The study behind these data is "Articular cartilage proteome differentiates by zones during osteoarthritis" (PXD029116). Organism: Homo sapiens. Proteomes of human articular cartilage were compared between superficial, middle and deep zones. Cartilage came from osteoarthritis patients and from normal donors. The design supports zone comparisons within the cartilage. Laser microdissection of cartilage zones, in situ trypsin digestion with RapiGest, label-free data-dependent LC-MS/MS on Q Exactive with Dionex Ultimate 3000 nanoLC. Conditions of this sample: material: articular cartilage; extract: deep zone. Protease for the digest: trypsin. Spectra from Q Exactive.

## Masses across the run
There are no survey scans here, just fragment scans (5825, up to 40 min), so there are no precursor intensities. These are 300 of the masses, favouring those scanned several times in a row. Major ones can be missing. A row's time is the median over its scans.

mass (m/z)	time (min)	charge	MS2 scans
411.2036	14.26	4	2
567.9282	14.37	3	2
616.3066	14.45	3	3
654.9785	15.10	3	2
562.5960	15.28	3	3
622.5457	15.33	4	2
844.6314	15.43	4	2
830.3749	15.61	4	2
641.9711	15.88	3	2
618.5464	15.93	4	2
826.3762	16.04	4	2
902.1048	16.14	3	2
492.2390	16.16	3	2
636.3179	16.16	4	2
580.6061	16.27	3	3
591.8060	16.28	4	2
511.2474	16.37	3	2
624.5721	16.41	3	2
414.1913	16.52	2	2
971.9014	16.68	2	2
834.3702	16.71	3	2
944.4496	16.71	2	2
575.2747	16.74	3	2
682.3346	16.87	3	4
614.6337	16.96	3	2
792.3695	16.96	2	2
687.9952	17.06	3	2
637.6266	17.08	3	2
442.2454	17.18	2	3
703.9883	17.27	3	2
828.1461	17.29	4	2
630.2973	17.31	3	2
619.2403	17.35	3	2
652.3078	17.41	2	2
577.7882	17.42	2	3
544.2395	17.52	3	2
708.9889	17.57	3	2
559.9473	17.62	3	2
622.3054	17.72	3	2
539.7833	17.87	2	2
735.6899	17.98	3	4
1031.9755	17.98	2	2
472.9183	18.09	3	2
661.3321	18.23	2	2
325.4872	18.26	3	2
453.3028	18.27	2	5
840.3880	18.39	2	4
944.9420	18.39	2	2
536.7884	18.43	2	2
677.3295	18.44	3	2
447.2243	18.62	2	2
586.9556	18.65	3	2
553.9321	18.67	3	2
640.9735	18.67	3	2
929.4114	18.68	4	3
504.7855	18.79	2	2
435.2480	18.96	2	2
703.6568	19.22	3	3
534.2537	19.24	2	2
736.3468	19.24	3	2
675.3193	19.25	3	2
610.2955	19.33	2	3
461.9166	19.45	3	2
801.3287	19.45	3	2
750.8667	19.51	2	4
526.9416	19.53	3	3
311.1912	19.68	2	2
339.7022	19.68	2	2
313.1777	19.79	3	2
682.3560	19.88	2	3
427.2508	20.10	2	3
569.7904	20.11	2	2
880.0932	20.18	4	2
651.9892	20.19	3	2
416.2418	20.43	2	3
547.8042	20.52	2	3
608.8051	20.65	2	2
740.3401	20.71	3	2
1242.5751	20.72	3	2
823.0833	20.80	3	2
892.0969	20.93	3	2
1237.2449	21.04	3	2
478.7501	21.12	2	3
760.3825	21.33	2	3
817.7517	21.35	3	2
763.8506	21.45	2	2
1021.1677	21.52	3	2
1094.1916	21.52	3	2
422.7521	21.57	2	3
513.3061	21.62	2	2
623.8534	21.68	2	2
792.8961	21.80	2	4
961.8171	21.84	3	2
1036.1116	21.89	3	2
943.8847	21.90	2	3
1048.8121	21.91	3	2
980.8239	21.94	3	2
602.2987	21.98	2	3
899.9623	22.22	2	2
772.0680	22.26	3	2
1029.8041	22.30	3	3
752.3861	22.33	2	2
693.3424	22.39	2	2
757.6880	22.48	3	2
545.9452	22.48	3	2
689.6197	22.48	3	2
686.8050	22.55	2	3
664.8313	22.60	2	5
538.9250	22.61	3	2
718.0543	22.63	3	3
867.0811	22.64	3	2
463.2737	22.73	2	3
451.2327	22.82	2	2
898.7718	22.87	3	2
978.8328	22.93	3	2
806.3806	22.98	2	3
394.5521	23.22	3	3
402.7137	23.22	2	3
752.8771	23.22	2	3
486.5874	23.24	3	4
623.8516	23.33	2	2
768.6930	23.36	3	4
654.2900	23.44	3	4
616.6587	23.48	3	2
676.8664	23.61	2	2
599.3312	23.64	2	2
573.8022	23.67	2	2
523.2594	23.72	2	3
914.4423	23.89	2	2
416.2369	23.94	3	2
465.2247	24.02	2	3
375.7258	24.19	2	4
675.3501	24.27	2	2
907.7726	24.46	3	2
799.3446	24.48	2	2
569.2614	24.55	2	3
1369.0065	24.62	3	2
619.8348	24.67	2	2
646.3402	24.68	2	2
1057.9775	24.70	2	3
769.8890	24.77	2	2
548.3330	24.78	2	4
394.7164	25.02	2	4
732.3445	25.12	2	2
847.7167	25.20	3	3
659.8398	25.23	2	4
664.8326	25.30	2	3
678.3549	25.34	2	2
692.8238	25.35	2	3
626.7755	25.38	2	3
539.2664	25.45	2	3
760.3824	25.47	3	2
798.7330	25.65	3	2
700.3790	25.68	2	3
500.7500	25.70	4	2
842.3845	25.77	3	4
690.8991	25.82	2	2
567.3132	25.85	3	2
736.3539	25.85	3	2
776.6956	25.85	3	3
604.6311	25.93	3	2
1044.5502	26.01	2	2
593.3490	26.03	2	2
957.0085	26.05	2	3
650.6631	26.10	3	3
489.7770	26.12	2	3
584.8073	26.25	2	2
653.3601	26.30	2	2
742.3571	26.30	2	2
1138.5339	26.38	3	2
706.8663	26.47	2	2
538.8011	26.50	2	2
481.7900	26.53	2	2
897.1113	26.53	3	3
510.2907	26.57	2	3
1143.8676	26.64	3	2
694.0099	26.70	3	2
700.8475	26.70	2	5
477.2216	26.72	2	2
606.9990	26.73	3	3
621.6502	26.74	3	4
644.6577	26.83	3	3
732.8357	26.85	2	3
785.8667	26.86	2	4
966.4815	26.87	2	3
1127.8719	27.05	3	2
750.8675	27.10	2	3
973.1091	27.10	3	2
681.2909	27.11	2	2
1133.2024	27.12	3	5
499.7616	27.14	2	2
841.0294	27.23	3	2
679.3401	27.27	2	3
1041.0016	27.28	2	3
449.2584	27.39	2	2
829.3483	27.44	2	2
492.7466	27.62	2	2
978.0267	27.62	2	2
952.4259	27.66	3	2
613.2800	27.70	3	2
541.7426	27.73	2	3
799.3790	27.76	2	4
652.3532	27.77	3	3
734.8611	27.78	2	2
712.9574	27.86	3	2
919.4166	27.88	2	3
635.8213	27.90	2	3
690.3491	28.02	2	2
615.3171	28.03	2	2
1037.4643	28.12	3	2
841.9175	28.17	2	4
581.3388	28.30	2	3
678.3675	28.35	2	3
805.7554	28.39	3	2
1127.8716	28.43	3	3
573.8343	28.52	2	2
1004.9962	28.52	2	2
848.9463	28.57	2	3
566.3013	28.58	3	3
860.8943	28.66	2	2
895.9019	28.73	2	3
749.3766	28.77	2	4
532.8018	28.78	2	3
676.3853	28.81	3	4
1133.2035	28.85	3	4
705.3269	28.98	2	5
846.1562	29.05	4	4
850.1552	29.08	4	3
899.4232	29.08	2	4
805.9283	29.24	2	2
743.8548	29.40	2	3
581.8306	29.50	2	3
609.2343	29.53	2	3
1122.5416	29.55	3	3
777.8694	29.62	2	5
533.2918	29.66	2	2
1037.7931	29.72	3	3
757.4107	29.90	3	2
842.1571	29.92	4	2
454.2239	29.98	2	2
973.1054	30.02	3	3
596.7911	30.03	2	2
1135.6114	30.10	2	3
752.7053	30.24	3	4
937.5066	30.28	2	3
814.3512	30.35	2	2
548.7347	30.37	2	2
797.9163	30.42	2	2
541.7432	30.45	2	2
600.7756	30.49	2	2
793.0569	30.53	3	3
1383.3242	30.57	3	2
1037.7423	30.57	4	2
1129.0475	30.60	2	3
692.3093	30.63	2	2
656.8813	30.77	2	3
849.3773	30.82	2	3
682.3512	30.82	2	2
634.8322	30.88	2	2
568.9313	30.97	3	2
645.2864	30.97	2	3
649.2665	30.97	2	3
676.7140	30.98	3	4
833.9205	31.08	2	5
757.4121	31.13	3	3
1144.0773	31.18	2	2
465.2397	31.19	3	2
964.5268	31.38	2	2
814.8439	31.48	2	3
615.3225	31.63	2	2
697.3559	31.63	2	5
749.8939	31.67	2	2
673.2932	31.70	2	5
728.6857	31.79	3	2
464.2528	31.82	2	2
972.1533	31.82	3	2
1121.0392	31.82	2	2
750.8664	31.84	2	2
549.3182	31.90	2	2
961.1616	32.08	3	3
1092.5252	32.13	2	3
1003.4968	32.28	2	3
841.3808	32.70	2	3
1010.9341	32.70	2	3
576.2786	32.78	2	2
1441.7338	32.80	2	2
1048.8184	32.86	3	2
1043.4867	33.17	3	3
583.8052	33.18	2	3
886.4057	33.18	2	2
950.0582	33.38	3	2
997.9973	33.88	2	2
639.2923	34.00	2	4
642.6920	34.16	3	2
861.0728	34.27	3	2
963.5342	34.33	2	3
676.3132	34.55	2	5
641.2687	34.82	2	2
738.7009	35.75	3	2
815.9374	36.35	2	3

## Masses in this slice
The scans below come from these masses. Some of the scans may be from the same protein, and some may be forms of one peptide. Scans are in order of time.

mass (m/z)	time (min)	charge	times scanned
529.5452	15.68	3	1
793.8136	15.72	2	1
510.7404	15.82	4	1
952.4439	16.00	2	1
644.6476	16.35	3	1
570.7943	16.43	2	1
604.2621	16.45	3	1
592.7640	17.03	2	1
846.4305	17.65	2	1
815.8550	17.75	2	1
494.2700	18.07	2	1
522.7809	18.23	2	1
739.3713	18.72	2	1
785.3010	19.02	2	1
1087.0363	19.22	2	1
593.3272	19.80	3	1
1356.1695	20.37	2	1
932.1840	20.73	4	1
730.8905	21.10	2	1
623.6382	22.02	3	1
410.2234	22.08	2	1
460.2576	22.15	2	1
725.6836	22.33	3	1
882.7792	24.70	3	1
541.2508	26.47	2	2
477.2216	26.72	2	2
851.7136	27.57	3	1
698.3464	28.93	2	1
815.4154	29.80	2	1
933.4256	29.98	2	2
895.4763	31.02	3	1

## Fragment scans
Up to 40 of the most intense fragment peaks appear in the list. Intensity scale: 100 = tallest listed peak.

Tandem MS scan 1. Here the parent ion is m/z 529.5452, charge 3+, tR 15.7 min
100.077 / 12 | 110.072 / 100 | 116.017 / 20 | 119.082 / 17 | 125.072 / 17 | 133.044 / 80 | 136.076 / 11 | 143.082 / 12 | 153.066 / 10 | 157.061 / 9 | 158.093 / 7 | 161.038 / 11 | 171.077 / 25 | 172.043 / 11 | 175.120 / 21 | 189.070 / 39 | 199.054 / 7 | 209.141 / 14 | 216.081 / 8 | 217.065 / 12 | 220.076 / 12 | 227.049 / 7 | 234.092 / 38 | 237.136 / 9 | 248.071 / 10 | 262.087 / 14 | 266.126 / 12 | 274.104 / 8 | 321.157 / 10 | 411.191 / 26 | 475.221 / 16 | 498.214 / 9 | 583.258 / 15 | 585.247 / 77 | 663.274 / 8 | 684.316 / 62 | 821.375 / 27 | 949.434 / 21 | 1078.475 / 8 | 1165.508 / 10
Fragment assignments: 110.072 is immonium H; 133.044 is a1; 136.076 is immonium Y; 158.093 is y1-NH3; 175.120 is y1; 209.141 is internal HV-CO; 220.076 is internal C[Carbamidomethyl]S-CO; 234.092 is a2; 237.136 is internal HV; 248.071 is internal C[Carbamidomethyl]S; 262.087 is b2; 266.126 is internal GAH; 274.104 is internal SEG; 321.157 is y2-NH3; 411.191 is y6^2+; 475.221 is y8^2+; 498.214 is y3; 583.258 is y10^2+; 585.247 is y4; 663.274 is y11^2+; 684.316 is y5; 821.375 is y6; 949.434 is y8; 1078.475 is y9; 1165.508 is y10
Possible identities:
1. C[Carbamidomethyl]TC[Carbamidomethyl]SEGAHVSC[Carbamidomethyl]YR (99%)

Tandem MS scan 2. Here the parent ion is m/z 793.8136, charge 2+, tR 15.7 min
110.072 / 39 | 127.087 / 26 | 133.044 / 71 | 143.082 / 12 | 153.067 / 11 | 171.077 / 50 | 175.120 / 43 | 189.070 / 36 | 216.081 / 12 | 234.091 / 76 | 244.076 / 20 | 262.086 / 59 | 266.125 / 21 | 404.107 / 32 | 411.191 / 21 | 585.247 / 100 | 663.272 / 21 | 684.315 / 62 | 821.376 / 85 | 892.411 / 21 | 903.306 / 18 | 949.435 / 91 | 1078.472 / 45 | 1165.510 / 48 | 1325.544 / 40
Same neutral mass as scan 1, at another charge and at about the same time. Shared peaks include that scan's y4, y5, y6, y6^2+, y8, y9, y10 and y11^2+.
Fragment assignments: 110.072 is immonium H; 133.044 is a1; 175.120 is y1; 234.091 is a2; 244.076 is b2-H2O; 262.086 is b2; 266.125 is internal GAH; 404.107 is b3-H2O; 411.191 is y6^2+; 585.247 is y4; 663.272 is y11^2+; 684.315 is y5; 821.376 is y6; 892.411 is y7; 903.306 is b8; 949.435 is y8; 1078.472 is y9; 1165.510 is y10; 1325.544 is y11
Possible identities:
1. C[Carbamidomethyl]TC[Carbamidomethyl]SEGAHVSC[Carbamidomethyl]YR (99%)

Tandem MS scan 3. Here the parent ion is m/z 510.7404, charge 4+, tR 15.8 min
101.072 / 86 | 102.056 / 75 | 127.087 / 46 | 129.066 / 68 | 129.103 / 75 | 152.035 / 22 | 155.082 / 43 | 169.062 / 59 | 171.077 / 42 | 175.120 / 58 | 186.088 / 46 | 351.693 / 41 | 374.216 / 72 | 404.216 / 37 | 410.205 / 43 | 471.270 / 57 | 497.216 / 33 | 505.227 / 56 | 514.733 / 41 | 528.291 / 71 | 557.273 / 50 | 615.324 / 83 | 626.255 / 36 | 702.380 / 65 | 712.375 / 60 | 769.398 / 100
Fragment assignments: 101.072 is a1; 102.056 is immonium E; 127.087 is internal GP-CO; 129.066 is internal AG; 155.082 is internal GP; 169.062 is b2-NH3; 175.120 is y1; 186.088 is b2; 374.216 is y4; 410.205 is internal PSGPA; 471.270 is y5; 497.216 is b5-NH3; 505.227 is b11-H2O^2+; 528.291 is y6; 615.324 is y7; 626.255 is b6-NH3; 712.375 is y8; 769.398 is y9
Possible identities:
1. QGDRGEAGAQGPM[Oxidation]GPSGPAGAR (90%)

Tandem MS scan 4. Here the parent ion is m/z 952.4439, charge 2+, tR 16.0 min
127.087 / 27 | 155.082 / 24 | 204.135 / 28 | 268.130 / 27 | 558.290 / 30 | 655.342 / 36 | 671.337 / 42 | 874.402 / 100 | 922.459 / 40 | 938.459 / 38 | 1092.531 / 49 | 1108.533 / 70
Fragment assignments: 127.087 is internal GP-CO; 155.082 is internal GP; 204.135 is y2; 268.130 is internal GPP[Oxidation]; 558.290 is y6; 671.337 is y7; 874.402 is y19^2+; 938.459 is y10; 1108.533 is y12
Possible identities:
1. VGPP[Oxidation]GSNGNP[Oxidation]GPP[Oxidation]GP[Oxidation]P[Oxidation]GPSGK (15%)
2. VGPP[Oxidation]GSNGNP[Oxidation]GP[Oxidation]P[Oxidation]GPP[Oxidation]GPSGK (15%)
The site of the modification is ambiguous.

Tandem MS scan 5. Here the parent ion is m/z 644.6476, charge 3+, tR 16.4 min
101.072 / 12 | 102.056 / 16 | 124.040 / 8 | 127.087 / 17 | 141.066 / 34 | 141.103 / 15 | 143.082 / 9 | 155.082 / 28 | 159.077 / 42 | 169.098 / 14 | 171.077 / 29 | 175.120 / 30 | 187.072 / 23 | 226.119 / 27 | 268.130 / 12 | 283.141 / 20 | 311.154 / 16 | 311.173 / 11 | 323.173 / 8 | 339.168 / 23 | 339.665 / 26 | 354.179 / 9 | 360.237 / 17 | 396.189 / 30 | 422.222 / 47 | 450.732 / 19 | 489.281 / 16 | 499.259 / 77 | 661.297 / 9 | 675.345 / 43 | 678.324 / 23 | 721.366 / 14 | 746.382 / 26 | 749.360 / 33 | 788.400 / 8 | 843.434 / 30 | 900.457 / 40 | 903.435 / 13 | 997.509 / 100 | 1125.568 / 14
Fragment assignments: 101.072 is immonium Q; 102.056 is immonium E; 127.087 is internal GP-CO; 141.103 is internal PA-CO; 143.082 is internal P[Oxidation]G-CO; 155.082 is internal GP; 159.077 is a2; 169.098 is internal PA; 171.077 is internal P[Oxidation]G; 175.120 is y1; 187.072 is b2; 226.119 is internal PQ; 268.130 is internal P[Oxidation]GP; 283.141 is internal GPQ; 323.173 is internal PAGP; 339.168 is internal P[Oxidation]GPA; 354.179 is internal AGPQ; 360.237 is y3; 396.189 is internal P[Oxidation]GPAG; 422.222 is y8^2+; 450.732 is y9^2+; 489.281 is y4; 499.259 is y10^2+; 661.297 is b8-H2O; 675.345 is y6; 746.382 is y7; 788.400 is y17^2+; 843.434 is y8; 900.457 is y9; 997.509 is y10; 1125.568 is y12
Possible identities:
1. GEP[Oxidation]GPAGPQGAPGPAGEEGKR (70%)

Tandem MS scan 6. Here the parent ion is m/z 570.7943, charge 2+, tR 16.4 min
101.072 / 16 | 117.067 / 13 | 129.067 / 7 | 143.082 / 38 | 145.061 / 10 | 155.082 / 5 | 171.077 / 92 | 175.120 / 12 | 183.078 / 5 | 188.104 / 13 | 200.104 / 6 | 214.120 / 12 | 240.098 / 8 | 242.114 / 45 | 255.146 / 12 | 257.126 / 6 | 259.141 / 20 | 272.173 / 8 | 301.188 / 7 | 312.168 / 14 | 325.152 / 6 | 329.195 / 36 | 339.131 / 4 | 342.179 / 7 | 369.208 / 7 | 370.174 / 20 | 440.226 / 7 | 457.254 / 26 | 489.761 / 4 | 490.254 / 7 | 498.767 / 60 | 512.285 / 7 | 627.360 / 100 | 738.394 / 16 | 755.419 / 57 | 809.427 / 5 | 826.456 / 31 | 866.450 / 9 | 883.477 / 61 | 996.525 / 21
Fragment assignments: 101.072 is immonium Q; 117.067 is a2; 129.067 is internal GA; 143.082 is internal P[Oxidation]G-CO; 145.061 is b2; 155.082 is internal GP; 171.077 is internal P[Oxidation]G; 175.120 is y1; 200.104 is internal AQ; 240.098 is b3-H2O; 242.114 is internal P[Oxidation]GA; 255.146 is y2-NH3; 257.126 is internal GAQ; 272.173 is y2; 312.168 is y3-NH3; 329.195 is y3; 370.174 is internal P[Oxidation]GAQ; 440.226 is y4-NH3; 457.254 is y4; 490.254 is y10-NH3^2+; 498.767 is y10^2+; 627.360 is y6; 738.394 is y7-NH3; 755.419 is y7; 809.427 is y8-NH3; 826.456 is y8; 866.450 is y9-NH3; 883.477 is y9; 996.525 is y10
Possible identities:
1. GSP[Oxidation]GAQGLQGPR (75%)

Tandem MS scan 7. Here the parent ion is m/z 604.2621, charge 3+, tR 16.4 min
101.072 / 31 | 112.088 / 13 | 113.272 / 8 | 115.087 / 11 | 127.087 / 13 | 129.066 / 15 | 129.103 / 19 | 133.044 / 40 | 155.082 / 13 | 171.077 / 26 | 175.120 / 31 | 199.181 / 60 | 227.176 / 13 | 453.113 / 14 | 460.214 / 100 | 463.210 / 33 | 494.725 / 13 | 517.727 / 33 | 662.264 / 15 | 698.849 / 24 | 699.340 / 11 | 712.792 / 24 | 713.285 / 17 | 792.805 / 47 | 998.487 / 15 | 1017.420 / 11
Fragment assignments: 101.072 is immonium Q; 112.088 is immonium R-NH3; 133.044 is immonium C(cam); 175.120 is y1; 199.181 is a2; 227.176 is b2; 460.214 is y7^2+; 463.210 is y3; 517.727 is y8^2+; 662.264 is y10^2+; 712.792 is y11^2+; 792.805 is y12^2+; 1017.420 is y8-NH3
Possible identities:
1. ILC[Carbamidomethyl]TC[Carbamidomethyl]EDGRQDC[Carbamidomethyl]QR (99%)

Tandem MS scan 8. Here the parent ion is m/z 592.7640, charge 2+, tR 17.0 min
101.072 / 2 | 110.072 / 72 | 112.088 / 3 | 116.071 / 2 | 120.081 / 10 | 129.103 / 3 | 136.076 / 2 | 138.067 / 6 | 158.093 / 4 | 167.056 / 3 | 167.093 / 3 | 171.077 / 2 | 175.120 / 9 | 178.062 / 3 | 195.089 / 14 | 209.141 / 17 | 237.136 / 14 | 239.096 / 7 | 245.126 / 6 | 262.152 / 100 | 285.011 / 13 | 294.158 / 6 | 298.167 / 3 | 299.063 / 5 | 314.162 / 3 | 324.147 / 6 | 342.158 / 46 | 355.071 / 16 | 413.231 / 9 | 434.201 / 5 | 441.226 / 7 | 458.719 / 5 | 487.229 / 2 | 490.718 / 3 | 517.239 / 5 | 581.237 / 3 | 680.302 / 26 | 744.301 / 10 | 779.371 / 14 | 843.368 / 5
Fragment assignments: 110.072 is immonium H; 112.088 is immonium R-NH3; 120.081 is immonium F; 136.076 is immonium Y; 158.093 is y1-NH3; 167.093 is internal GH-CO; 175.120 is y1; 195.089 is internal GH; 209.141 is internal HV-CO; 237.136 is internal HV; 245.126 is y2-NH3; 262.152 is y2; 294.158 is internal GHV; 314.162 is a3; 324.147 is b3-H2O; 342.158 is b3; 413.231 is a4; 434.201 is y4; 441.226 is b4; 458.719 is y8-CH4SO^2+; 490.718 is y8^2+; 517.239 is y5-CH4SO; 581.237 is y5; 680.302 is y6-CH4SO; 744.301 is y6; 779.371 is y7-CH4SO; 843.368 is y7
Possible identities:
1. FGHVYM[Oxidation]GN[Deamidated]SR (99%)

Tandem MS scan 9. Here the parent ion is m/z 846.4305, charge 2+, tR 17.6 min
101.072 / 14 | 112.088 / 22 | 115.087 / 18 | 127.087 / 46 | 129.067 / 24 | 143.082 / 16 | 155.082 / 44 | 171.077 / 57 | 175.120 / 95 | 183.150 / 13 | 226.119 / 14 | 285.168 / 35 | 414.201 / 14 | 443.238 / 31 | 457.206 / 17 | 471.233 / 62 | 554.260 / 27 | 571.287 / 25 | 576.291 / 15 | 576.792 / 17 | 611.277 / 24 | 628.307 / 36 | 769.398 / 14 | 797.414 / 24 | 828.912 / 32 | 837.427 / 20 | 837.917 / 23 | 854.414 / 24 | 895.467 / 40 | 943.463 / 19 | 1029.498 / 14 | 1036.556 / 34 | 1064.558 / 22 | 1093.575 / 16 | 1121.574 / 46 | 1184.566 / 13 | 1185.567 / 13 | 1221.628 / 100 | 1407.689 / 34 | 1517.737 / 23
Fragment assignments: 101.072 is a2; 112.088 is immonium R-NH3; 127.087 is internal GP-CO; 129.067 is b2; 143.082 is internal P[Oxidation]G-CO; 155.082 is internal GP; 171.077 is internal P[Oxidation]G; 175.120 is y1; 285.168 is b3; 443.238 is a5; 457.206 is y4-NH3; 471.233 is b5; 554.260 is y5-NH3; 571.287 is y5; 611.277 is y6-NH3; 628.307 is y6; 837.427 is p-H2O^2+; 837.917 is p-NH3^2+; 854.414 is b10; 895.467 is y9; 1036.556 is a12; 1064.558 is b12; 1093.575 is a13; 1121.574 is b13; 1221.628 is y13; 1407.689 is y15; 1517.737 is b17
Possible identities:
1. GARGEP[Oxidation]GGVGPIGPP[Oxidation]GER (40%)

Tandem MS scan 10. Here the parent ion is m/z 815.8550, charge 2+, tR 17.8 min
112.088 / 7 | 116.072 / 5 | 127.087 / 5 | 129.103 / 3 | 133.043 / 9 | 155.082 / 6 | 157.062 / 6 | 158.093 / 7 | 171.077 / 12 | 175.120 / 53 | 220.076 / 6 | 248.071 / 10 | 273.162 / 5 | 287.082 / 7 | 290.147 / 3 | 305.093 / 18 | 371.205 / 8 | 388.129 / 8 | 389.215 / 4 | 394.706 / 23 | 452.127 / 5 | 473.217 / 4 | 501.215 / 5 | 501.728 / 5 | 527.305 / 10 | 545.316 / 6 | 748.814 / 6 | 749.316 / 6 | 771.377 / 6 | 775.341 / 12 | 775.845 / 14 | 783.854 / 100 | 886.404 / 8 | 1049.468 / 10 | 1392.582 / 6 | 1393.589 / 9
Fragment assignments: 112.088 is immonium R-NH3; 133.043 is a1; 158.093 is y1-NH3; 175.120 is y1; 220.076 is a2; 248.071 is b2; 287.082 is b3-H2O; 290.147 is y2; 305.093 is b3; 371.205 is y3-H2O; 388.129 is b4-CH4SO; 389.215 is y3; 394.706 is y6^2+; 452.127 is b4; 501.215 is b5-CH4SO; 527.305 is y4-H2O; 545.316 is y4; 771.377 is y6-NH3; 783.854 is p-CH4SO^2+; 886.404 is y7-NH3; 1049.468 is y8-NH3; 1392.582 is b12-CH4SO; 1393.589 is b12-CH4SO 13C
Possible identities:
1. C[Carbamidomethyl]SGM[Oxidation]LYDQDRVDR (99%)

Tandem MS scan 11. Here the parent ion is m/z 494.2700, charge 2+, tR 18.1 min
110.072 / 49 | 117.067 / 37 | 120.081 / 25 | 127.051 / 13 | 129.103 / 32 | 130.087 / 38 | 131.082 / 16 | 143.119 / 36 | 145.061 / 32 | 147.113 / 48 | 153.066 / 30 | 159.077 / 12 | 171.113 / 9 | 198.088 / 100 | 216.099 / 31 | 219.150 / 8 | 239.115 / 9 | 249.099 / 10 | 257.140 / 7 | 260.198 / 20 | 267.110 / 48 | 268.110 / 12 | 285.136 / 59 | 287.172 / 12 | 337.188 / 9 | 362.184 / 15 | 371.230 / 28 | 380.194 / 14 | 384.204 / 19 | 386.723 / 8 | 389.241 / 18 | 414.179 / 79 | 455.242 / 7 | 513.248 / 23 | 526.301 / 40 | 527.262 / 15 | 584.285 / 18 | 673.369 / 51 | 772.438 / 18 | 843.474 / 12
Fragment assignments: 110.072 is immonium H; 117.067 is a2; 120.081 is immonium F; 127.051 is b2-H2O; 129.103 is y1-H2O; 130.087 is y1-NH3; 131.082 is internal SA-CO; 143.119 is internal AV-CO; 145.061 is b2; 147.113 is y1; 159.077 is internal SA; 171.113 is internal AV; 198.088 is b3-H2O; 216.099 is b3; 239.115 is internal HE-CO; 249.099 is internal HE-H2O; 257.140 is internal FH-CO; 260.198 is y2; 267.110 is internal HE; 285.136 is internal FH; 337.188 is y5^2+; 362.184 is internal HEI-H2O; 371.230 is y3-H2O; 380.194 is internal HEI; 384.204 is internal VFH; 386.723 is y6^2+; 389.241 is y3; 414.179 is internal FHE; 455.242 is internal AVFH; 513.248 is internal VFHE; 526.301 is y4; 527.262 is internal FHEI; 673.369 is y5; 772.438 is y6; 843.474 is y7
Possible identities:
1. GSAVFHEIK (99%)

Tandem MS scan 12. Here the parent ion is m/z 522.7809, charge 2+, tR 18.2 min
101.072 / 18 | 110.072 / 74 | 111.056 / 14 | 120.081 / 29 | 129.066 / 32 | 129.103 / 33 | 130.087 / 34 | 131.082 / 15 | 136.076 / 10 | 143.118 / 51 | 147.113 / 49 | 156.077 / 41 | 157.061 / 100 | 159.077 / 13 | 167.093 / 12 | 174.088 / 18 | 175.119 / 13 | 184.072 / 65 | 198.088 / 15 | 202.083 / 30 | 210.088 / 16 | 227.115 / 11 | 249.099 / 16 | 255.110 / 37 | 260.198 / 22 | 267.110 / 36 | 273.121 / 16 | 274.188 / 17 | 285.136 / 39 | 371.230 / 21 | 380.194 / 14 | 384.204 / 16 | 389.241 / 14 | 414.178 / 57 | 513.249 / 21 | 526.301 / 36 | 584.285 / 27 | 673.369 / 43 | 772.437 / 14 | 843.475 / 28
Relative to scan 11, the neutral mass is about 57.02 Da heavier. Recurring here: scan 11's y1, y2, y3, y4, y5, y6 and y7. Shifted by that mass: that scan's b2 to 202.083, b3 to 273.121.
Fragment assignments: 110.072 is immonium H; 120.081 is immonium F; 129.103 is y1-H2O; 130.087 is y1-NH3; 131.082 is internal SA-CO; 147.113 is y1; 159.077 is internal SA; 174.088 is a2; 184.072 is b2-H2O; 202.083 is b2; 249.099 is internal HE-H2O; 255.110 is b3-H2O; 260.198 is y2; 267.110 is internal HE; 273.121 is b3; 285.136 is internal FH; 371.230 is y3-H2O; 380.194 is internal HEI; 384.204 is internal VFH; 389.241 is y3; 414.178 is internal FHE; 513.249 is internal VFHE; 526.301 is y4; 673.369 is y5; 772.437 is y6; 843.475 is y7
Possible identities:
1. [Carbamidomethyl]-GSAVFHEIK (70%)

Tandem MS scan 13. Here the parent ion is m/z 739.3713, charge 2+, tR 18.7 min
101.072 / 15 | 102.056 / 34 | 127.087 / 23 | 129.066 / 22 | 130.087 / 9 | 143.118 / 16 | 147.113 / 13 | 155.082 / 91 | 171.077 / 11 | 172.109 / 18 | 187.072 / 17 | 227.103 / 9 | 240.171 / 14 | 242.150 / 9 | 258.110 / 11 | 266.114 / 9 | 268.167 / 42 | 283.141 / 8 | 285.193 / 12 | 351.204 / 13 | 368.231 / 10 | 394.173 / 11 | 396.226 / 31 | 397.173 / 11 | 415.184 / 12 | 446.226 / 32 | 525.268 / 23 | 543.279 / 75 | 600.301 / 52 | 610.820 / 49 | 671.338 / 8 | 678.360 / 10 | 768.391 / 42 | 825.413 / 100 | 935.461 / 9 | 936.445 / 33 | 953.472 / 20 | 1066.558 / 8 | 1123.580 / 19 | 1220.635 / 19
Fragment assignments: 101.072 is a2; 102.056 is immonium E; 127.087 is internal PG-CO; 129.066 is b2; 130.087 is y1-NH3; 147.113 is y1; 155.082 is internal PG; 171.077 is internal P[Oxidation]G; 187.072 is internal GE; 227.103 is internal EP; 242.150 is internal LQ; 258.110 is b3; 268.167 is internal PGL; 283.141 is internal QGP; 394.173 is b5-H2O; 396.226 is internal PGLQ; 397.173 is internal PP[Oxidation]GE; 446.226 is y4; 525.268 is b6; 543.279 is y5; 600.301 is y6; 610.820 is y13^2+; 671.338 is y7; 768.391 is y8; 825.413 is y9; 935.461 is b11; 936.445 is y10-NH3; 953.472 is y10; 1066.558 is y11; 1123.580 is y12; 1220.635 is y13
Possible identities:
1. AGEPGLQGPAGPP[Oxidation]GEK (70%)

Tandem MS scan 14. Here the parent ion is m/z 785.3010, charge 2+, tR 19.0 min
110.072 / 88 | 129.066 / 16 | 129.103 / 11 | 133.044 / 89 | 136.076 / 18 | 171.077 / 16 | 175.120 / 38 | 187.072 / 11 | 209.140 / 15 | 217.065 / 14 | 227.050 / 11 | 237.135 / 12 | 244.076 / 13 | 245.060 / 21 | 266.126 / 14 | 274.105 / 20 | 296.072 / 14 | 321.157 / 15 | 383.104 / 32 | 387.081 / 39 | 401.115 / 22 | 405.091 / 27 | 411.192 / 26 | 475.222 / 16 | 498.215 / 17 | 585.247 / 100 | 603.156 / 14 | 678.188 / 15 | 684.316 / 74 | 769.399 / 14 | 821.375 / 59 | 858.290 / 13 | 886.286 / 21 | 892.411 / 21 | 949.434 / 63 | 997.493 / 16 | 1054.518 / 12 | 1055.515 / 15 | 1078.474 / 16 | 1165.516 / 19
Against scan 2, the neutral mass is about 17.03 Da lighter. Recurring here: scan 2's y4, y5, y6, y6^2+, y7, y8, y9 and y10. Shifted by that mass: that scan's b2 to 245.060, b8 to 886.286.
Fragment assignments: 110.072 is immonium H; 129.066 is internal GA; 133.044 is immonium C(cam); 136.076 is immonium Y; 175.120 is y1; 187.072 is internal EG; 209.140 is internal HV-CO; 217.065 is a2; 227.050 is b2-H2O; 237.135 is internal HV; 245.060 is b2; 266.126 is internal GAH; 274.105 is internal SEG; 321.157 is y2-NH3; 387.081 is b3-H2O; 405.091 is b3; 411.192 is y6^2+; 475.222 is y8^2+; 498.215 is y3; 585.247 is y4; 603.156 is b5-H2O; 678.188 is b6; 684.316 is y5; 821.375 is y6; 858.290 is a8; 886.286 is b8; 892.411 is y7; 949.434 is y8; 1078.474 is y9; 1165.516 is y10
Possible identities:
1. C[Pyro-carbamidomethyl]TC[Carbamidomethyl]SEGAHVSC[Carbamidomethyl]YR (75%)

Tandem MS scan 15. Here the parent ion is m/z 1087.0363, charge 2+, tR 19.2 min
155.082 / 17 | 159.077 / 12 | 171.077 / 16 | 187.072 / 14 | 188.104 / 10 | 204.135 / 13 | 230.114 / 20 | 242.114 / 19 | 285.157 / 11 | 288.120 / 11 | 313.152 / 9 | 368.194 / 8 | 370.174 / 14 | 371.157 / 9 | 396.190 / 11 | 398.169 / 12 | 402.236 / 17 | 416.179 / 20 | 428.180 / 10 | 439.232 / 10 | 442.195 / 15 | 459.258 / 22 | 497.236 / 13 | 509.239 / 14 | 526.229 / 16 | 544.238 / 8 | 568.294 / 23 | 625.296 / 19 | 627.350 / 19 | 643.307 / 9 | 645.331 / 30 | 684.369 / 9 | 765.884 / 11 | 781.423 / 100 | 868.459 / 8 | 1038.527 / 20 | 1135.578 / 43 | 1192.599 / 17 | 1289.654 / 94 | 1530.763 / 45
Fragment assignments: 155.082 is internal PG; 159.077 is a2; 171.077 is internal P[Oxidation]G; 187.072 is b2; 204.135 is y2; 230.114 is internal TGA; 242.114 is internal GAP[Oxidation]; 285.157 is internal GAVG; 288.120 is b3; 313.152 is internal AP[Oxidation]GA; 396.190 is internal P[Oxidation]GAPG; 398.169 is b5-H2O; 402.236 is y4; 416.179 is b5; 459.258 is y5; 497.236 is b6-H2O; 509.239 is internal PGPP[Oxidation]GS; 568.294 is y13^2+; 625.296 is b8-H2O; 627.350 is y7; 643.307 is b8; 645.331 is y15^2+; 684.369 is y8; 765.884 is y18^2+; 781.423 is y9; 868.459 is y10; 1038.527 is y12; 1135.578 is y13; 1192.599 is y14; 1289.654 is y15; 1530.763 is y18
Possible identities:
1. GETGAVGAP[Oxidation]GAPGPP[Oxidation]GSPGPAGPTGK (70%)

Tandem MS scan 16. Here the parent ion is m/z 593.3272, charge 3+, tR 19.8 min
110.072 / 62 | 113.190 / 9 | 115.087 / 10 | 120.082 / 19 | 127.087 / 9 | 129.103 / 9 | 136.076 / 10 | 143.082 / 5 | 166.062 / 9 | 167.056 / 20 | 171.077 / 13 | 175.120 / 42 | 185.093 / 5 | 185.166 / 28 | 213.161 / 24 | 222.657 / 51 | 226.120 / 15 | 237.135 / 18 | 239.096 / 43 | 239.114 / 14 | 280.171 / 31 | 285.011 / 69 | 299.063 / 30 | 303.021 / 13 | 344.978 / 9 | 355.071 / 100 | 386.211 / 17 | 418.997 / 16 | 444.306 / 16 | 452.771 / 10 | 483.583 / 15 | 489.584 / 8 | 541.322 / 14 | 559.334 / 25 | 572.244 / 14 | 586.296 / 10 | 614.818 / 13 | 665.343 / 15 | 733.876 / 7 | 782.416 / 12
Fragment assignments: 110.072 is immonium H; 175.120 is y1; 185.166 is a2; 213.161 is b2; 222.657 is y3^2+; 280.171 is y4^2+; 386.211 is y6^2+; 444.306 is y3; 489.584 is y13^3+; 541.322 is y4-H2O; 559.334 is y4; 614.818 is y11^2+; 665.343 is y12^2+; 733.876 is y13^2+
Possible identities:
1. VLVHTSVSPSPDN[Deamidated]LRR (99%)

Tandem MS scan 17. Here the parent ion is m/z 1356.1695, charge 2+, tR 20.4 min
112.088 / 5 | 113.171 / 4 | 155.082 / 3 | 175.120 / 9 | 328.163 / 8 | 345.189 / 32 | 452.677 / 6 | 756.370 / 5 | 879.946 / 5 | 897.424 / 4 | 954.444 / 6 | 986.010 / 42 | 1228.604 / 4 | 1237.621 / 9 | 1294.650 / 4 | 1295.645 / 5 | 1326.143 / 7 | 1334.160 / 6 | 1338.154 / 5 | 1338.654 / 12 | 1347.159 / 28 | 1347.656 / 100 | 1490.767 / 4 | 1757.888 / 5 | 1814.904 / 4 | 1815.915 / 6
Fragment assignments: 112.088 is immonium R-NH3; 155.082 is internal PG; 175.120 is y1; 328.163 is y3-NH3; 345.189 is y3; 756.370 is y8; 897.424 is b10; 954.444 is b11; 986.010 is y21^2+; 1237.621 is y13; 1294.650 is y14; 1295.645 is y14 13C; 1347.159 is p-H2O^2+; 1347.656 is p-NH3^2+; 1490.767 is y16; 1757.888 is y19; 1814.904 is y20; 1815.915 is y20 13C
Possible identities:
1. QGAPGASGDRGPP[Oxidation]GPVGPP[Oxidation]GLTGPAGEP[Oxidation]GR (35%)

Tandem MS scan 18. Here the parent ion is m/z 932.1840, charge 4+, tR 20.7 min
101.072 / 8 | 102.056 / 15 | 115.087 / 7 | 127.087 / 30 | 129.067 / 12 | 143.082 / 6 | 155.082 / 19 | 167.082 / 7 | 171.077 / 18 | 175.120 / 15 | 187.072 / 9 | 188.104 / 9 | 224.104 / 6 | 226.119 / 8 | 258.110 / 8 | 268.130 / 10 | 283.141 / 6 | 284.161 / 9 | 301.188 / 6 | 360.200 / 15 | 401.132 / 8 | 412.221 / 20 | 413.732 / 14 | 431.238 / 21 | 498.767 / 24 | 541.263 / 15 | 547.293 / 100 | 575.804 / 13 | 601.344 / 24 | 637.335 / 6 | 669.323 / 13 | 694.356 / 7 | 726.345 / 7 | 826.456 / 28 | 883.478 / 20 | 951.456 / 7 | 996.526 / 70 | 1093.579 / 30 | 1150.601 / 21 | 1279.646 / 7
Fragment assignments: 101.072 is a2; 102.056 is immonium E; 127.087 is internal GP-CO; 129.067 is b2; 143.082 is internal P[Oxidation]G-CO; 155.082 is internal GP; 171.077 is internal P[Oxidation]G; 175.120 is y1; 187.072 is internal GE; 226.119 is internal PQ; 258.110 is b3; 268.130 is internal GPP[Oxidation]; 283.141 is internal QGP; 284.161 is internal P[Oxidation]GL; 360.200 is y3; 401.132 is internal P[Oxidation]GDD; 412.221 is internal P[Oxidation]GLQ; 413.732 is y8^2+; 431.238 is y4; 498.767 is y10^2+; 541.263 is b6; 547.293 is y11^2+; 575.804 is y12^2+; 601.344 is y6; 669.323 is b7; 726.345 is b8; 826.456 is y8; 883.478 is y9; 951.456 is b11; 996.526 is y10; 1093.579 is y11; 1150.601 is y12; 1279.646 is y13
Possible identities:
1. AGEP[Oxidation]GLQGPAGP[Oxidation]P[Oxidation]GEKGEP[Oxidation]GDDGPSGAEGPP[Oxidation]GPQGLAGQR (20%)
2. AGEP[Oxidation]GLQGPAGPP[Oxidation]GEKGEP[Oxidation]GDDGP[Oxidation]SGAEGPP[Oxidation]GPQGLAGQR (15%)
The site of the modification is ambiguous.

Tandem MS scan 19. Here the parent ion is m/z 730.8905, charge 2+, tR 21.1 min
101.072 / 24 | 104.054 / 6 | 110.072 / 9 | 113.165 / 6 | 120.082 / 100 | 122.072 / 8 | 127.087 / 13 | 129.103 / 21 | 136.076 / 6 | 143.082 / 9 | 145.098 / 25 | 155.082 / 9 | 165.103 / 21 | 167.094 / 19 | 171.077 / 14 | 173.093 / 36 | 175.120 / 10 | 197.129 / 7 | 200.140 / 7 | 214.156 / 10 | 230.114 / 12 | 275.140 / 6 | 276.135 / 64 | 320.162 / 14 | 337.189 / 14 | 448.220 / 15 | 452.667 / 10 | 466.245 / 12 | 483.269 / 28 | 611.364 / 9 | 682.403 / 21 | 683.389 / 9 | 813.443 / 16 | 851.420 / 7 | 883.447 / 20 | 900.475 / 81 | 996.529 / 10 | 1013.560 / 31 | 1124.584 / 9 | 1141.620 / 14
Fragment assignments: 101.072 is immonium Q; 104.054 is immonium M; 120.082 is immonium F; 145.098 is a2; 155.082 is b2-H2O; 173.093 is b2; 200.140 is internal AK; 230.114 is y2; 276.135 is internal FQ; 320.162 is b3; 448.220 is b4; 466.245 is y4-NH3; 483.269 is y4; 611.364 is y5; 682.403 is y6; 813.443 is y7; 883.447 is y8-NH3; 900.475 is y8; 996.529 is y9-NH3; 1013.560 is y9; 1124.584 is y10-NH3; 1141.620 is y10
Possible identities:
1. TAFQISMAKPRPN (99%)

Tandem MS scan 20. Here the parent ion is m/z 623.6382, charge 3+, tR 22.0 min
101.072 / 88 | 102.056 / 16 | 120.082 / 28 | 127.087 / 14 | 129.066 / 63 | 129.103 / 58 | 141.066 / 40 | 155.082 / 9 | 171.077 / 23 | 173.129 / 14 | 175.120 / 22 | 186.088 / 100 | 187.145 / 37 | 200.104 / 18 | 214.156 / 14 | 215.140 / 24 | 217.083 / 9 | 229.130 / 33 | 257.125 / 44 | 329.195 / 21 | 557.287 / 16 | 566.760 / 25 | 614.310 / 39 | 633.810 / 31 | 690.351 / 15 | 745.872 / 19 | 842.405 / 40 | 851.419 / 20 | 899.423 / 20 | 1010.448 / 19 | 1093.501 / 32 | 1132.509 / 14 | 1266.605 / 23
Fragment assignments: no assignments
Possible identities: not identified

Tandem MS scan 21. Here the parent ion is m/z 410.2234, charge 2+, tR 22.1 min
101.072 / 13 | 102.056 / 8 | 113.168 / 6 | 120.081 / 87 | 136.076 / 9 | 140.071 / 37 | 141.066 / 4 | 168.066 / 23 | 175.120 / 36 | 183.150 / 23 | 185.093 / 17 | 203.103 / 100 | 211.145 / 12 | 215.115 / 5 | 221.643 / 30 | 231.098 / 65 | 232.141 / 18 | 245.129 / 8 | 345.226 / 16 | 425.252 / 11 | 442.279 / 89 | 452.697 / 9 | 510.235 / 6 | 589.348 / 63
Fragment assignments: 102.056 is immonium E; 120.081 is immonium F; 175.120 is y1; 183.150 is internal PL-CO; 203.103 is a2; 211.145 is internal PL; 215.115 is y2-NH3; 221.643 is y4^2+; 231.098 is b2; 232.141 is y2; 245.129 is internal FP; 345.226 is y3; 425.252 is y4-NH3; 442.279 is y4; 589.348 is y5
Possible identities:
1. TEFPLGR (99%)

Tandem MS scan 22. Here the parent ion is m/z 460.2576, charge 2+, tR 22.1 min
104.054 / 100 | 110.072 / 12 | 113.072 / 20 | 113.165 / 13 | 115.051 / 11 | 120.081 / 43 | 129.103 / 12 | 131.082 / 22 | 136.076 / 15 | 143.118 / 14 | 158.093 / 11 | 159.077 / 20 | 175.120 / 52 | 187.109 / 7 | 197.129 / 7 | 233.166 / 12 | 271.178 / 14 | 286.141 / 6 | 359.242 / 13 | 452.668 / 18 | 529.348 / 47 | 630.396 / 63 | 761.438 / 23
Fragment assignments: 104.054 is immonium M; 131.082 is a2; 158.093 is y1-NH3; 159.077 is b2; 175.120 is y1; 271.178 is y2-NH3; 359.242 is y3; 529.348 is y5; 630.396 is y6; 761.438 is y7
Possible identities:
1. GTMTGLALR (99%)

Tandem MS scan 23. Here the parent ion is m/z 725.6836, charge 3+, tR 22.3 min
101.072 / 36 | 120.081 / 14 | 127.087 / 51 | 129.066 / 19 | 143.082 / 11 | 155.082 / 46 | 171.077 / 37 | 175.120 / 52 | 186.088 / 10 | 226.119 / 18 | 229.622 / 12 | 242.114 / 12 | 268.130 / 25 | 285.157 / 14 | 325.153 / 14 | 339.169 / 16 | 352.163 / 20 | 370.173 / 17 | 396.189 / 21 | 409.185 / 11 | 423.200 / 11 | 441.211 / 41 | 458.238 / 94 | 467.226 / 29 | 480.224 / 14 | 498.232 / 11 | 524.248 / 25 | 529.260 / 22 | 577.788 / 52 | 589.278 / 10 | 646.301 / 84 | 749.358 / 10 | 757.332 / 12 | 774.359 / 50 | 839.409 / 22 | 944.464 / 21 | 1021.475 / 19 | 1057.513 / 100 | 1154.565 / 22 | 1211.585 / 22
Fragment assignments: 101.072 is a2; 127.087 is internal GP-CO; 129.066 is b2; 143.082 is internal P[Oxidation]G-CO; 155.082 is internal GP; 171.077 is internal P[Oxidation]G; 175.120 is y1; 186.088 is internal QG; 226.119 is internal GPA; 229.622 is y4^2+; 242.114 is internal SGP; 268.130 is internal GPP[Oxidation]; 325.153 is internal GPP[Oxidation]G; 339.169 is internal AGPP[Oxidation]; 352.163 is b5-H2O; 370.173 is b5; 396.189 is internal QGPP[Oxidation]; 423.200 is b6-H2O; 441.211 is b6; 458.238 is y4; 467.226 is internal PP[Oxidation]GAQ; 480.224 is b7-H2O; 498.232 is b7; 524.248 is internal PP[Oxidation]GAQG; 529.260 is y10^2+; 577.788 is y11^2+; 589.278 is y5; 646.301 is y6; 757.332 is y7-NH3; 774.359 is y7; 839.409 is y17^2+; 944.464 is y9; 1021.475 is b13; 1057.513 is y10; 1154.565 is y11; 1211.585 is y12
Possible identities:
1. GASGPAGPP[Oxidation]GAQGPP[Oxidation]GLQGMPGER (70%)

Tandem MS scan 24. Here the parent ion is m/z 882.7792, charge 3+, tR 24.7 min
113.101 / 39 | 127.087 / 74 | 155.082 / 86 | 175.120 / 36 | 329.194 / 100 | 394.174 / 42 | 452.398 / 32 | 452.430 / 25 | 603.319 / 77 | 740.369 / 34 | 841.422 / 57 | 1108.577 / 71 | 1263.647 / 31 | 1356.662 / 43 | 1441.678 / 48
Fragment assignments: 127.087 is internal PG-CO; 155.082 is internal PG; 175.120 is y1; 329.194 is y3; 394.174 is b5; 603.319 is y13^2+; 740.369 is y8; 841.422 is y9; 1108.577 is y12; 1441.678 is b17
Possible identities:
1. [Gln->pyro-Glu]-QGAPGASGDRGPPGPVGPPGLTGPAGEPGR (60%)

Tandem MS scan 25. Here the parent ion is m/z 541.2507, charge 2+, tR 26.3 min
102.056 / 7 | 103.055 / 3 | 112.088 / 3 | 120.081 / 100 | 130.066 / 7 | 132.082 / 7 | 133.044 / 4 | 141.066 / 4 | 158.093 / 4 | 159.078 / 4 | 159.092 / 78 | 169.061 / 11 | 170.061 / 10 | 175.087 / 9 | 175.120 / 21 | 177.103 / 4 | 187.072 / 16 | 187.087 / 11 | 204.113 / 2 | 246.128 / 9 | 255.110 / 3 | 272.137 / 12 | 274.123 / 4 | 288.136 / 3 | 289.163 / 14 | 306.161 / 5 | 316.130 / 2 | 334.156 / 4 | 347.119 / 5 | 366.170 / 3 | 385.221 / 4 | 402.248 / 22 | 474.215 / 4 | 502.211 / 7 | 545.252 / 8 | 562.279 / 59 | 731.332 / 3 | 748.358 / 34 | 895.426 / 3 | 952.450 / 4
Fragment assignments: 102.056 is a1; 112.088 is immonium R-NH3; 120.081 is immonium F; 133.044 is immonium C(cam); 158.093 is y1-NH3; 159.078 is a2; 159.092 is immonium W; 169.061 is b2-H2O; 175.120 is y1; 187.072 is b2; 246.128 is internal C[Carbamidomethyl]L-CO; 272.137 is y2-NH3; 274.123 is internal C[Carbamidomethyl]L; 289.163 is y2; 306.161 is internal FW-CO; 316.130 is b3-H2O; 334.156 is internal FW; 347.119 is internal WC[Carbamidomethyl]; 366.170 is y5-NH3^2+; 385.221 is y3-NH3; 402.248 is y3; 502.211 is b4-H2O; 545.252 is y4-NH3; 562.279 is y4; 731.332 is y5-NH3; 748.358 is y5; 895.426 is y6; 952.450 is y7
Possible identities:
1. EGFWC[Carbamidomethyl]LNR (99%)

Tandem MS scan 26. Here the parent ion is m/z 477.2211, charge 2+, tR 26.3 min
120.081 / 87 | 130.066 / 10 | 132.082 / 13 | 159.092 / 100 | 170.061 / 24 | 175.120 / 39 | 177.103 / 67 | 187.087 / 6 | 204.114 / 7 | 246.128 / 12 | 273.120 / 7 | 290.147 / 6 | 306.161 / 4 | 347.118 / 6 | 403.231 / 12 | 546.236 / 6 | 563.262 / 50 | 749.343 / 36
Fragment assignments: 120.081 is immonium F; 159.092 is immonium W; 175.120 is y1; 177.103 is a2; 187.087 is b2-H2O; 273.120 is y2-NH3; 290.147 is y2; 347.118 is internal WC[Carbamidomethyl]; 403.231 is y3; 546.236 is y4-NH3; 563.262 is y4; 749.343 is y5
Possible identities:
1. GFWC[Carbamidomethyl]LN[Deamidated]R (99%)

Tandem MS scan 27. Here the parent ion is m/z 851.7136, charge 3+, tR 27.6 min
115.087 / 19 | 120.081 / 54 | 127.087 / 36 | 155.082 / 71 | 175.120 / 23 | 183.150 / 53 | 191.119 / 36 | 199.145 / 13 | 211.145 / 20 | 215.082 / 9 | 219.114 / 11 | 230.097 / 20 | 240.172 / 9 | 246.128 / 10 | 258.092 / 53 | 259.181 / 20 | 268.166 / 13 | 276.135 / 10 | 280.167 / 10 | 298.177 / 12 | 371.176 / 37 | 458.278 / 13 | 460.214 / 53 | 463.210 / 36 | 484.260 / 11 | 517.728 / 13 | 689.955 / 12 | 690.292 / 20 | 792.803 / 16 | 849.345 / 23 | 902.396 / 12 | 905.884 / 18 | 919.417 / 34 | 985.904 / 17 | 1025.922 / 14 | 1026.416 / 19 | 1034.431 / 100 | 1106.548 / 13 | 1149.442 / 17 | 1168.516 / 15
Compared with scan 7, the neutral mass is about 742.35 Da heavier. Shared peaks include scan 7's y1, y3, y7^2+, y8^2+ and y12^2+.
Fragment assignments: 120.081 is immonium F; 127.087 is internal GP-CO; 155.082 is internal GP; 175.120 is y1; 183.150 is internal PL-CO; 191.119 is a2; 211.145 is internal PL; 219.114 is b2; 230.097 is internal PC[Carbamidomethyl]-CO; 258.092 is internal PC[Carbamidomethyl]; 268.166 is internal GPL; 276.135 is b3; 371.176 is internal LPC[Carbamidomethyl]; 460.214 is y7^2+; 463.210 is y3; 484.260 is internal LPC[Carbamidomethyl]I; 517.728 is y8^2+; 792.803 is y12^2+; 849.345 is y13^2+; 902.396 is y7-NH3; 905.884 is y14^2+; 919.417 is y7; 985.904 is y15^2+; 1025.922 is y16-NH3^2+; 1026.416 is y16-NH3^2+ 13C
Possible identities:
1. AFGPLPC[Carbamidomethyl]ILC[Carbamidomethyl]TC[Carbamidomethyl]EDGRQDC[Carbamidomethyl]QR (99%)

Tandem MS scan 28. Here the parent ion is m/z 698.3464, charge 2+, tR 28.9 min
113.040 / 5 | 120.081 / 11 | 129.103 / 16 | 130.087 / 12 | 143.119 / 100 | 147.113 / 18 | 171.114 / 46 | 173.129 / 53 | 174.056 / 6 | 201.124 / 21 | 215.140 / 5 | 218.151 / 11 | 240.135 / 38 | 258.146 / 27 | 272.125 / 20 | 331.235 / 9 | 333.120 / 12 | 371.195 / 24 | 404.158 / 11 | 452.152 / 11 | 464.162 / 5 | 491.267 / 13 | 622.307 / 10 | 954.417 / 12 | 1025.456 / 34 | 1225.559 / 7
Fragment assignments: 129.103 is y1-H2O; 130.087 is y1-NH3; 143.119 is a2; 147.113 is y1; 171.114 is b2; 201.124 is y2-NH3; 218.151 is y2; 240.135 is b3-H2O; 258.146 is b3; 331.235 is y3; 333.120 is internal NW[Dioxidation]; 404.158 is internal ANW[Dioxidation]; 464.162 is internal NW[Dioxidation]M; 491.267 is y4; 622.307 is y5; 954.417 is y7; 1025.456 is y8
Possible identities:
1. GISLANW[Dioxidation]MC[Carbamidomethyl]LAK (85%)

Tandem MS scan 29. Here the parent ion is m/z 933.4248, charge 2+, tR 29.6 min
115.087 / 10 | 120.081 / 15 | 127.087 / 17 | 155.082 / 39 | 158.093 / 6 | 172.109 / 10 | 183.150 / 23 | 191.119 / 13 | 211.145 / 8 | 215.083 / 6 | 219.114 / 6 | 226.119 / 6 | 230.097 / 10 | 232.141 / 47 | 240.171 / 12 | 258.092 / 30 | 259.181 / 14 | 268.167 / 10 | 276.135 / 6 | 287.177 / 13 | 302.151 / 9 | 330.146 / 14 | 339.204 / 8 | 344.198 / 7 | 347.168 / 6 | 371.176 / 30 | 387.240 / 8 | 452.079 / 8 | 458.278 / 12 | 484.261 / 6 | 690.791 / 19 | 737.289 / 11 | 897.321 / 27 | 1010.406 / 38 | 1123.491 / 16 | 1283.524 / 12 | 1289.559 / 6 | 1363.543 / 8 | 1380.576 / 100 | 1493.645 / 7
Fragment assignments: 120.081 is immonium F; 127.087 is internal GP-CO; 155.082 is internal GP; 158.093 is y1-NH3; 183.150 is internal PL-CO; 191.119 is a2; 211.145 is internal PL; 219.114 is b2; 230.097 is internal PC[Carbamidomethyl]-CO; 232.141 is y2; 258.092 is internal PC[Carbamidomethyl]; 268.167 is internal GPL; 276.135 is b3; 302.151 is internal FGP; 347.168 is y3; 371.176 is internal LPC[Carbamidomethyl]; 484.261 is internal LPC[Carbamidomethyl]I; 690.791 is y11^2+; 737.289 is y6; 897.321 is y7; 1010.406 is y8; 1123.491 is y9; 1283.524 is y10; 1363.543 is y11-NH3; 1380.576 is y11
Possible identities:
1. AFGPLPC[Carbamidomethyl]ILC[Carbamidomethyl]TC[Carbamidomethyl]EDGR (99%)

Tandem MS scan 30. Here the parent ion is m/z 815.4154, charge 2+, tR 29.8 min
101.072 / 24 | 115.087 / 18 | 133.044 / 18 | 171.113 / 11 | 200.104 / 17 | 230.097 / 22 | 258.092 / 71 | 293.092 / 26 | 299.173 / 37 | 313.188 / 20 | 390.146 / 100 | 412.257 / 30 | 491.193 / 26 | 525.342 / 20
Fragment assignments: 101.072 is immonium Q; 133.044 is immonium C(cam); 171.113 is b2; 200.104 is internal AQ; 230.097 is internal PC[Carbamidomethyl]-CO; 258.092 is internal PC[Carbamidomethyl]; 293.092 is y2; 299.173 is b3; 313.188 is internal AQL; 390.146 is y3; 412.257 is b4; 491.193 is y4; 525.342 is b5
Possible identities:
1. VAQLIVIASDETPC[Carbamidomethyl]N (99%)

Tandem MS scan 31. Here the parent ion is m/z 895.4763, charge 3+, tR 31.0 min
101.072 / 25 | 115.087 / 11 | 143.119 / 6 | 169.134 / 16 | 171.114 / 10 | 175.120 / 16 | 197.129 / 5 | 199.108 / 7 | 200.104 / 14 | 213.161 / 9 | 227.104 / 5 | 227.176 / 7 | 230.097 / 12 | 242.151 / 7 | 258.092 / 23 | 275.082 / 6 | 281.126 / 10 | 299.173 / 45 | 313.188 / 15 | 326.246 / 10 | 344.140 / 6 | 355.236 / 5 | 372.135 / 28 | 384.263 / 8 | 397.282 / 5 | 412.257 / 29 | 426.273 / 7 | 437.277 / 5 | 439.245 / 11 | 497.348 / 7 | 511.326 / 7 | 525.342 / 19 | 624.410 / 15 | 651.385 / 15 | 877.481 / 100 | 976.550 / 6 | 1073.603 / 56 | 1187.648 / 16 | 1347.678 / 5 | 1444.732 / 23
Against scan 30, this peptide measures about 1054.59 Da heavier. Recurring here: scan 30's b2, b3, b4 and b5. Shifted by that mass: that scan's y2 to 1347.678 (y11 here), y3 to 1444.732 (y12 here).
Fragment assignments: 101.072 is immonium Q; 143.119 is a2; 169.134 is internal PV-CO; 171.114 is b2; 175.120 is y1; 197.129 is internal PV; 199.108 is internal TP; 200.104 is internal AQ; 213.161 is internal IV; 227.104 is internal PE; 227.176 is internal LI; 230.097 is internal PC[Carbamidomethyl]-CO; 242.151 is internal QL; 258.092 is internal PC[Carbamidomethyl]; 275.082 is internal C[Carbamidomethyl]N; 299.173 is b3; 313.188 is internal AQL; 326.246 is internal LIV; 355.236 is internal QLI; 372.135 is internal PC[Carbamidomethyl]N; 384.263 is y3-NH3; 397.282 is internal IVIA; 412.257 is b4; 426.273 is internal AQLI; 439.245 is y7^2+; 497.348 is a5; 525.342 is b5; 624.410 is b6; 651.385 is y5; 877.481 is y7; 976.550 is y8; 1073.603 is y9; 1187.648 is y10; 1347.678 is y11; 1444.732 is y12
Possible identities:
1. VAQLIVIASDETPC[Carbamidomethyl]NPVPESYLIR (99%)

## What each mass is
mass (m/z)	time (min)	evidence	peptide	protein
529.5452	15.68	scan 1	C[Carbamidomethyl]TC[Carbamidomethyl]SEGAHVSC[Carbamidomethyl]YR	CHRDL2
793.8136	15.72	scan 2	C[Carbamidomethyl]TC[Carbamidomethyl]SEGAHVSC[Carbamidomethyl]YR	CHRDL2
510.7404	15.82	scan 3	QGDRGEAGAQGPM[Oxidation]GPSGPAGAR	COL2A1
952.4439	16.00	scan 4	VGPP[Oxidation]GSNGNP[Oxidation]GPP[Oxidation]GP[Oxidation]P[Oxidation]GPSGK (only a guess)	COL2A1, if the peptide is right
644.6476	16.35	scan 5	GEP[Oxidation]GPAGPQGAPGPAGEEGKR (uncertain)	COL2A1, if the peptide is right
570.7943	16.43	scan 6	GSP[Oxidation]GAQGLQGPR (uncertain)	COL2A1, if the peptide is right
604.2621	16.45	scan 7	ILC[Carbamidomethyl]TC[Carbamidomethyl]EDGRQDC[Carbamidomethyl]QR	CHRDL2
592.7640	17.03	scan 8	FGHVYM[Oxidation]GN[Deamidated]SR	CILP
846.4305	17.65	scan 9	GARGEP[Oxidation]GGVGPIGPP[Oxidation]GER (only a guess)	COL2A1, if the peptide is right
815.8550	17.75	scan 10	C[Carbamidomethyl]SGM[Oxidation]LYDQDRVDR	CILP
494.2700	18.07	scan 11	GSAVFHEIK	CILP
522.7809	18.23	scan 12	[Carbamidomethyl]-GSAVFHEIK (uncertain)	CILP, if the peptide is right
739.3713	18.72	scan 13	AGEPGLQGPAGPP[Oxidation]GEK (uncertain)	COL2A1, if the peptide is right
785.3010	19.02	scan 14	C[Pyro-carbamidomethyl]TC[Carbamidomethyl]SEGAHVSC[Carbamidomethyl]YR (uncertain)	CHRDL2, if the peptide is right
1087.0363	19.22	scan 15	GETGAVGAP[Oxidation]GAPGPP[Oxidation]GSPGPAGPTGK (uncertain)	COL2A1, if the peptide is right
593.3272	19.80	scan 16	VLVHTSVSPSPDN[Deamidated]LRR	CHRDL2
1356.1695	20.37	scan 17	QGAPGASGDRGPP[Oxidation]GPVGPP[Oxidation]GLTGPAGEP[Oxidation]GR (only a guess)	COL2A1, if the peptide is right
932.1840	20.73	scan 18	AGEP[Oxidation]GLQGPAGP[Oxidation]P[Oxidation]GEKGEP[Oxidation]GDDGPSGAEGPP[Oxidation]GPQGLAGQR (only a guess)	COL2A1, if the peptide is right
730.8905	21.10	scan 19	TAFQISMAKPRPN	CILP
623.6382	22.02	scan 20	unknown	-
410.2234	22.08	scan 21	TEFPLGR	MATN4
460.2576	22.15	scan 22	GTMTGLALR	MATN4
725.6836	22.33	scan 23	GASGPAGPP[Oxidation]GAQGPP[Oxidation]GLQGMPGER (uncertain)	COL2A1, if the peptide is right
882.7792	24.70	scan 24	[Gln->pyro-Glu]-QGAPGASGDRGPPGPVGPPGLTGPAGEPGR (uncertain)	COL2A1, if the peptide is right
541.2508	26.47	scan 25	EGFWC[Carbamidomethyl]LNR	CILP
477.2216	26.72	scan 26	GFWC[Carbamidomethyl]LN[Deamidated]R	CILP (or a close relative)
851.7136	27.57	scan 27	AFGPLPC[Carbamidomethyl]ILC[Carbamidomethyl]TC[Carbamidomethyl]EDGRQDC[Carbamidomethyl]QR	CHRDL2
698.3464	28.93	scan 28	GISLANW[Dioxidation]MC[Carbamidomethyl]LAK	LYZ
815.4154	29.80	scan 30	VAQLIVIASDETPC[Carbamidomethyl]N	CILP
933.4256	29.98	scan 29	AFGPLPC[Carbamidomethyl]ILC[Carbamidomethyl]TC[Carbamidomethyl]EDGR	CHRDL2
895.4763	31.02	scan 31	VAQLIVIASDETPC[Carbamidomethyl]NPVPESYLIR	CILP

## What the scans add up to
- Scans 1, 2, 7, 16, 27 and 29: 5 peptides of Chordin-like protein 2 (CHRDL2, Q6WN34). These scans cover residues 61-73, 271-291 and 338-353 of its 429 residues. Scan 14 may belong here too.
- Scans 8, 10, 11, 19, 25, 26, 30 and 31: 8 peptides of Cartilage intermediate layer protein 1 (CILP, O75339). These scans cover residues 115-122, 389-412, 507-516, 561-569, 872-884 and 1010-1022 of its 1184 residues. 1 of the peptides could also come from a close relative. Scan 12 may belong here too.
- Scans 21 and 22: 2 peptides of Matrilin-4 (MATN4, O95460). These scans cover residues 436-442 and 462-470 of its 622 residues.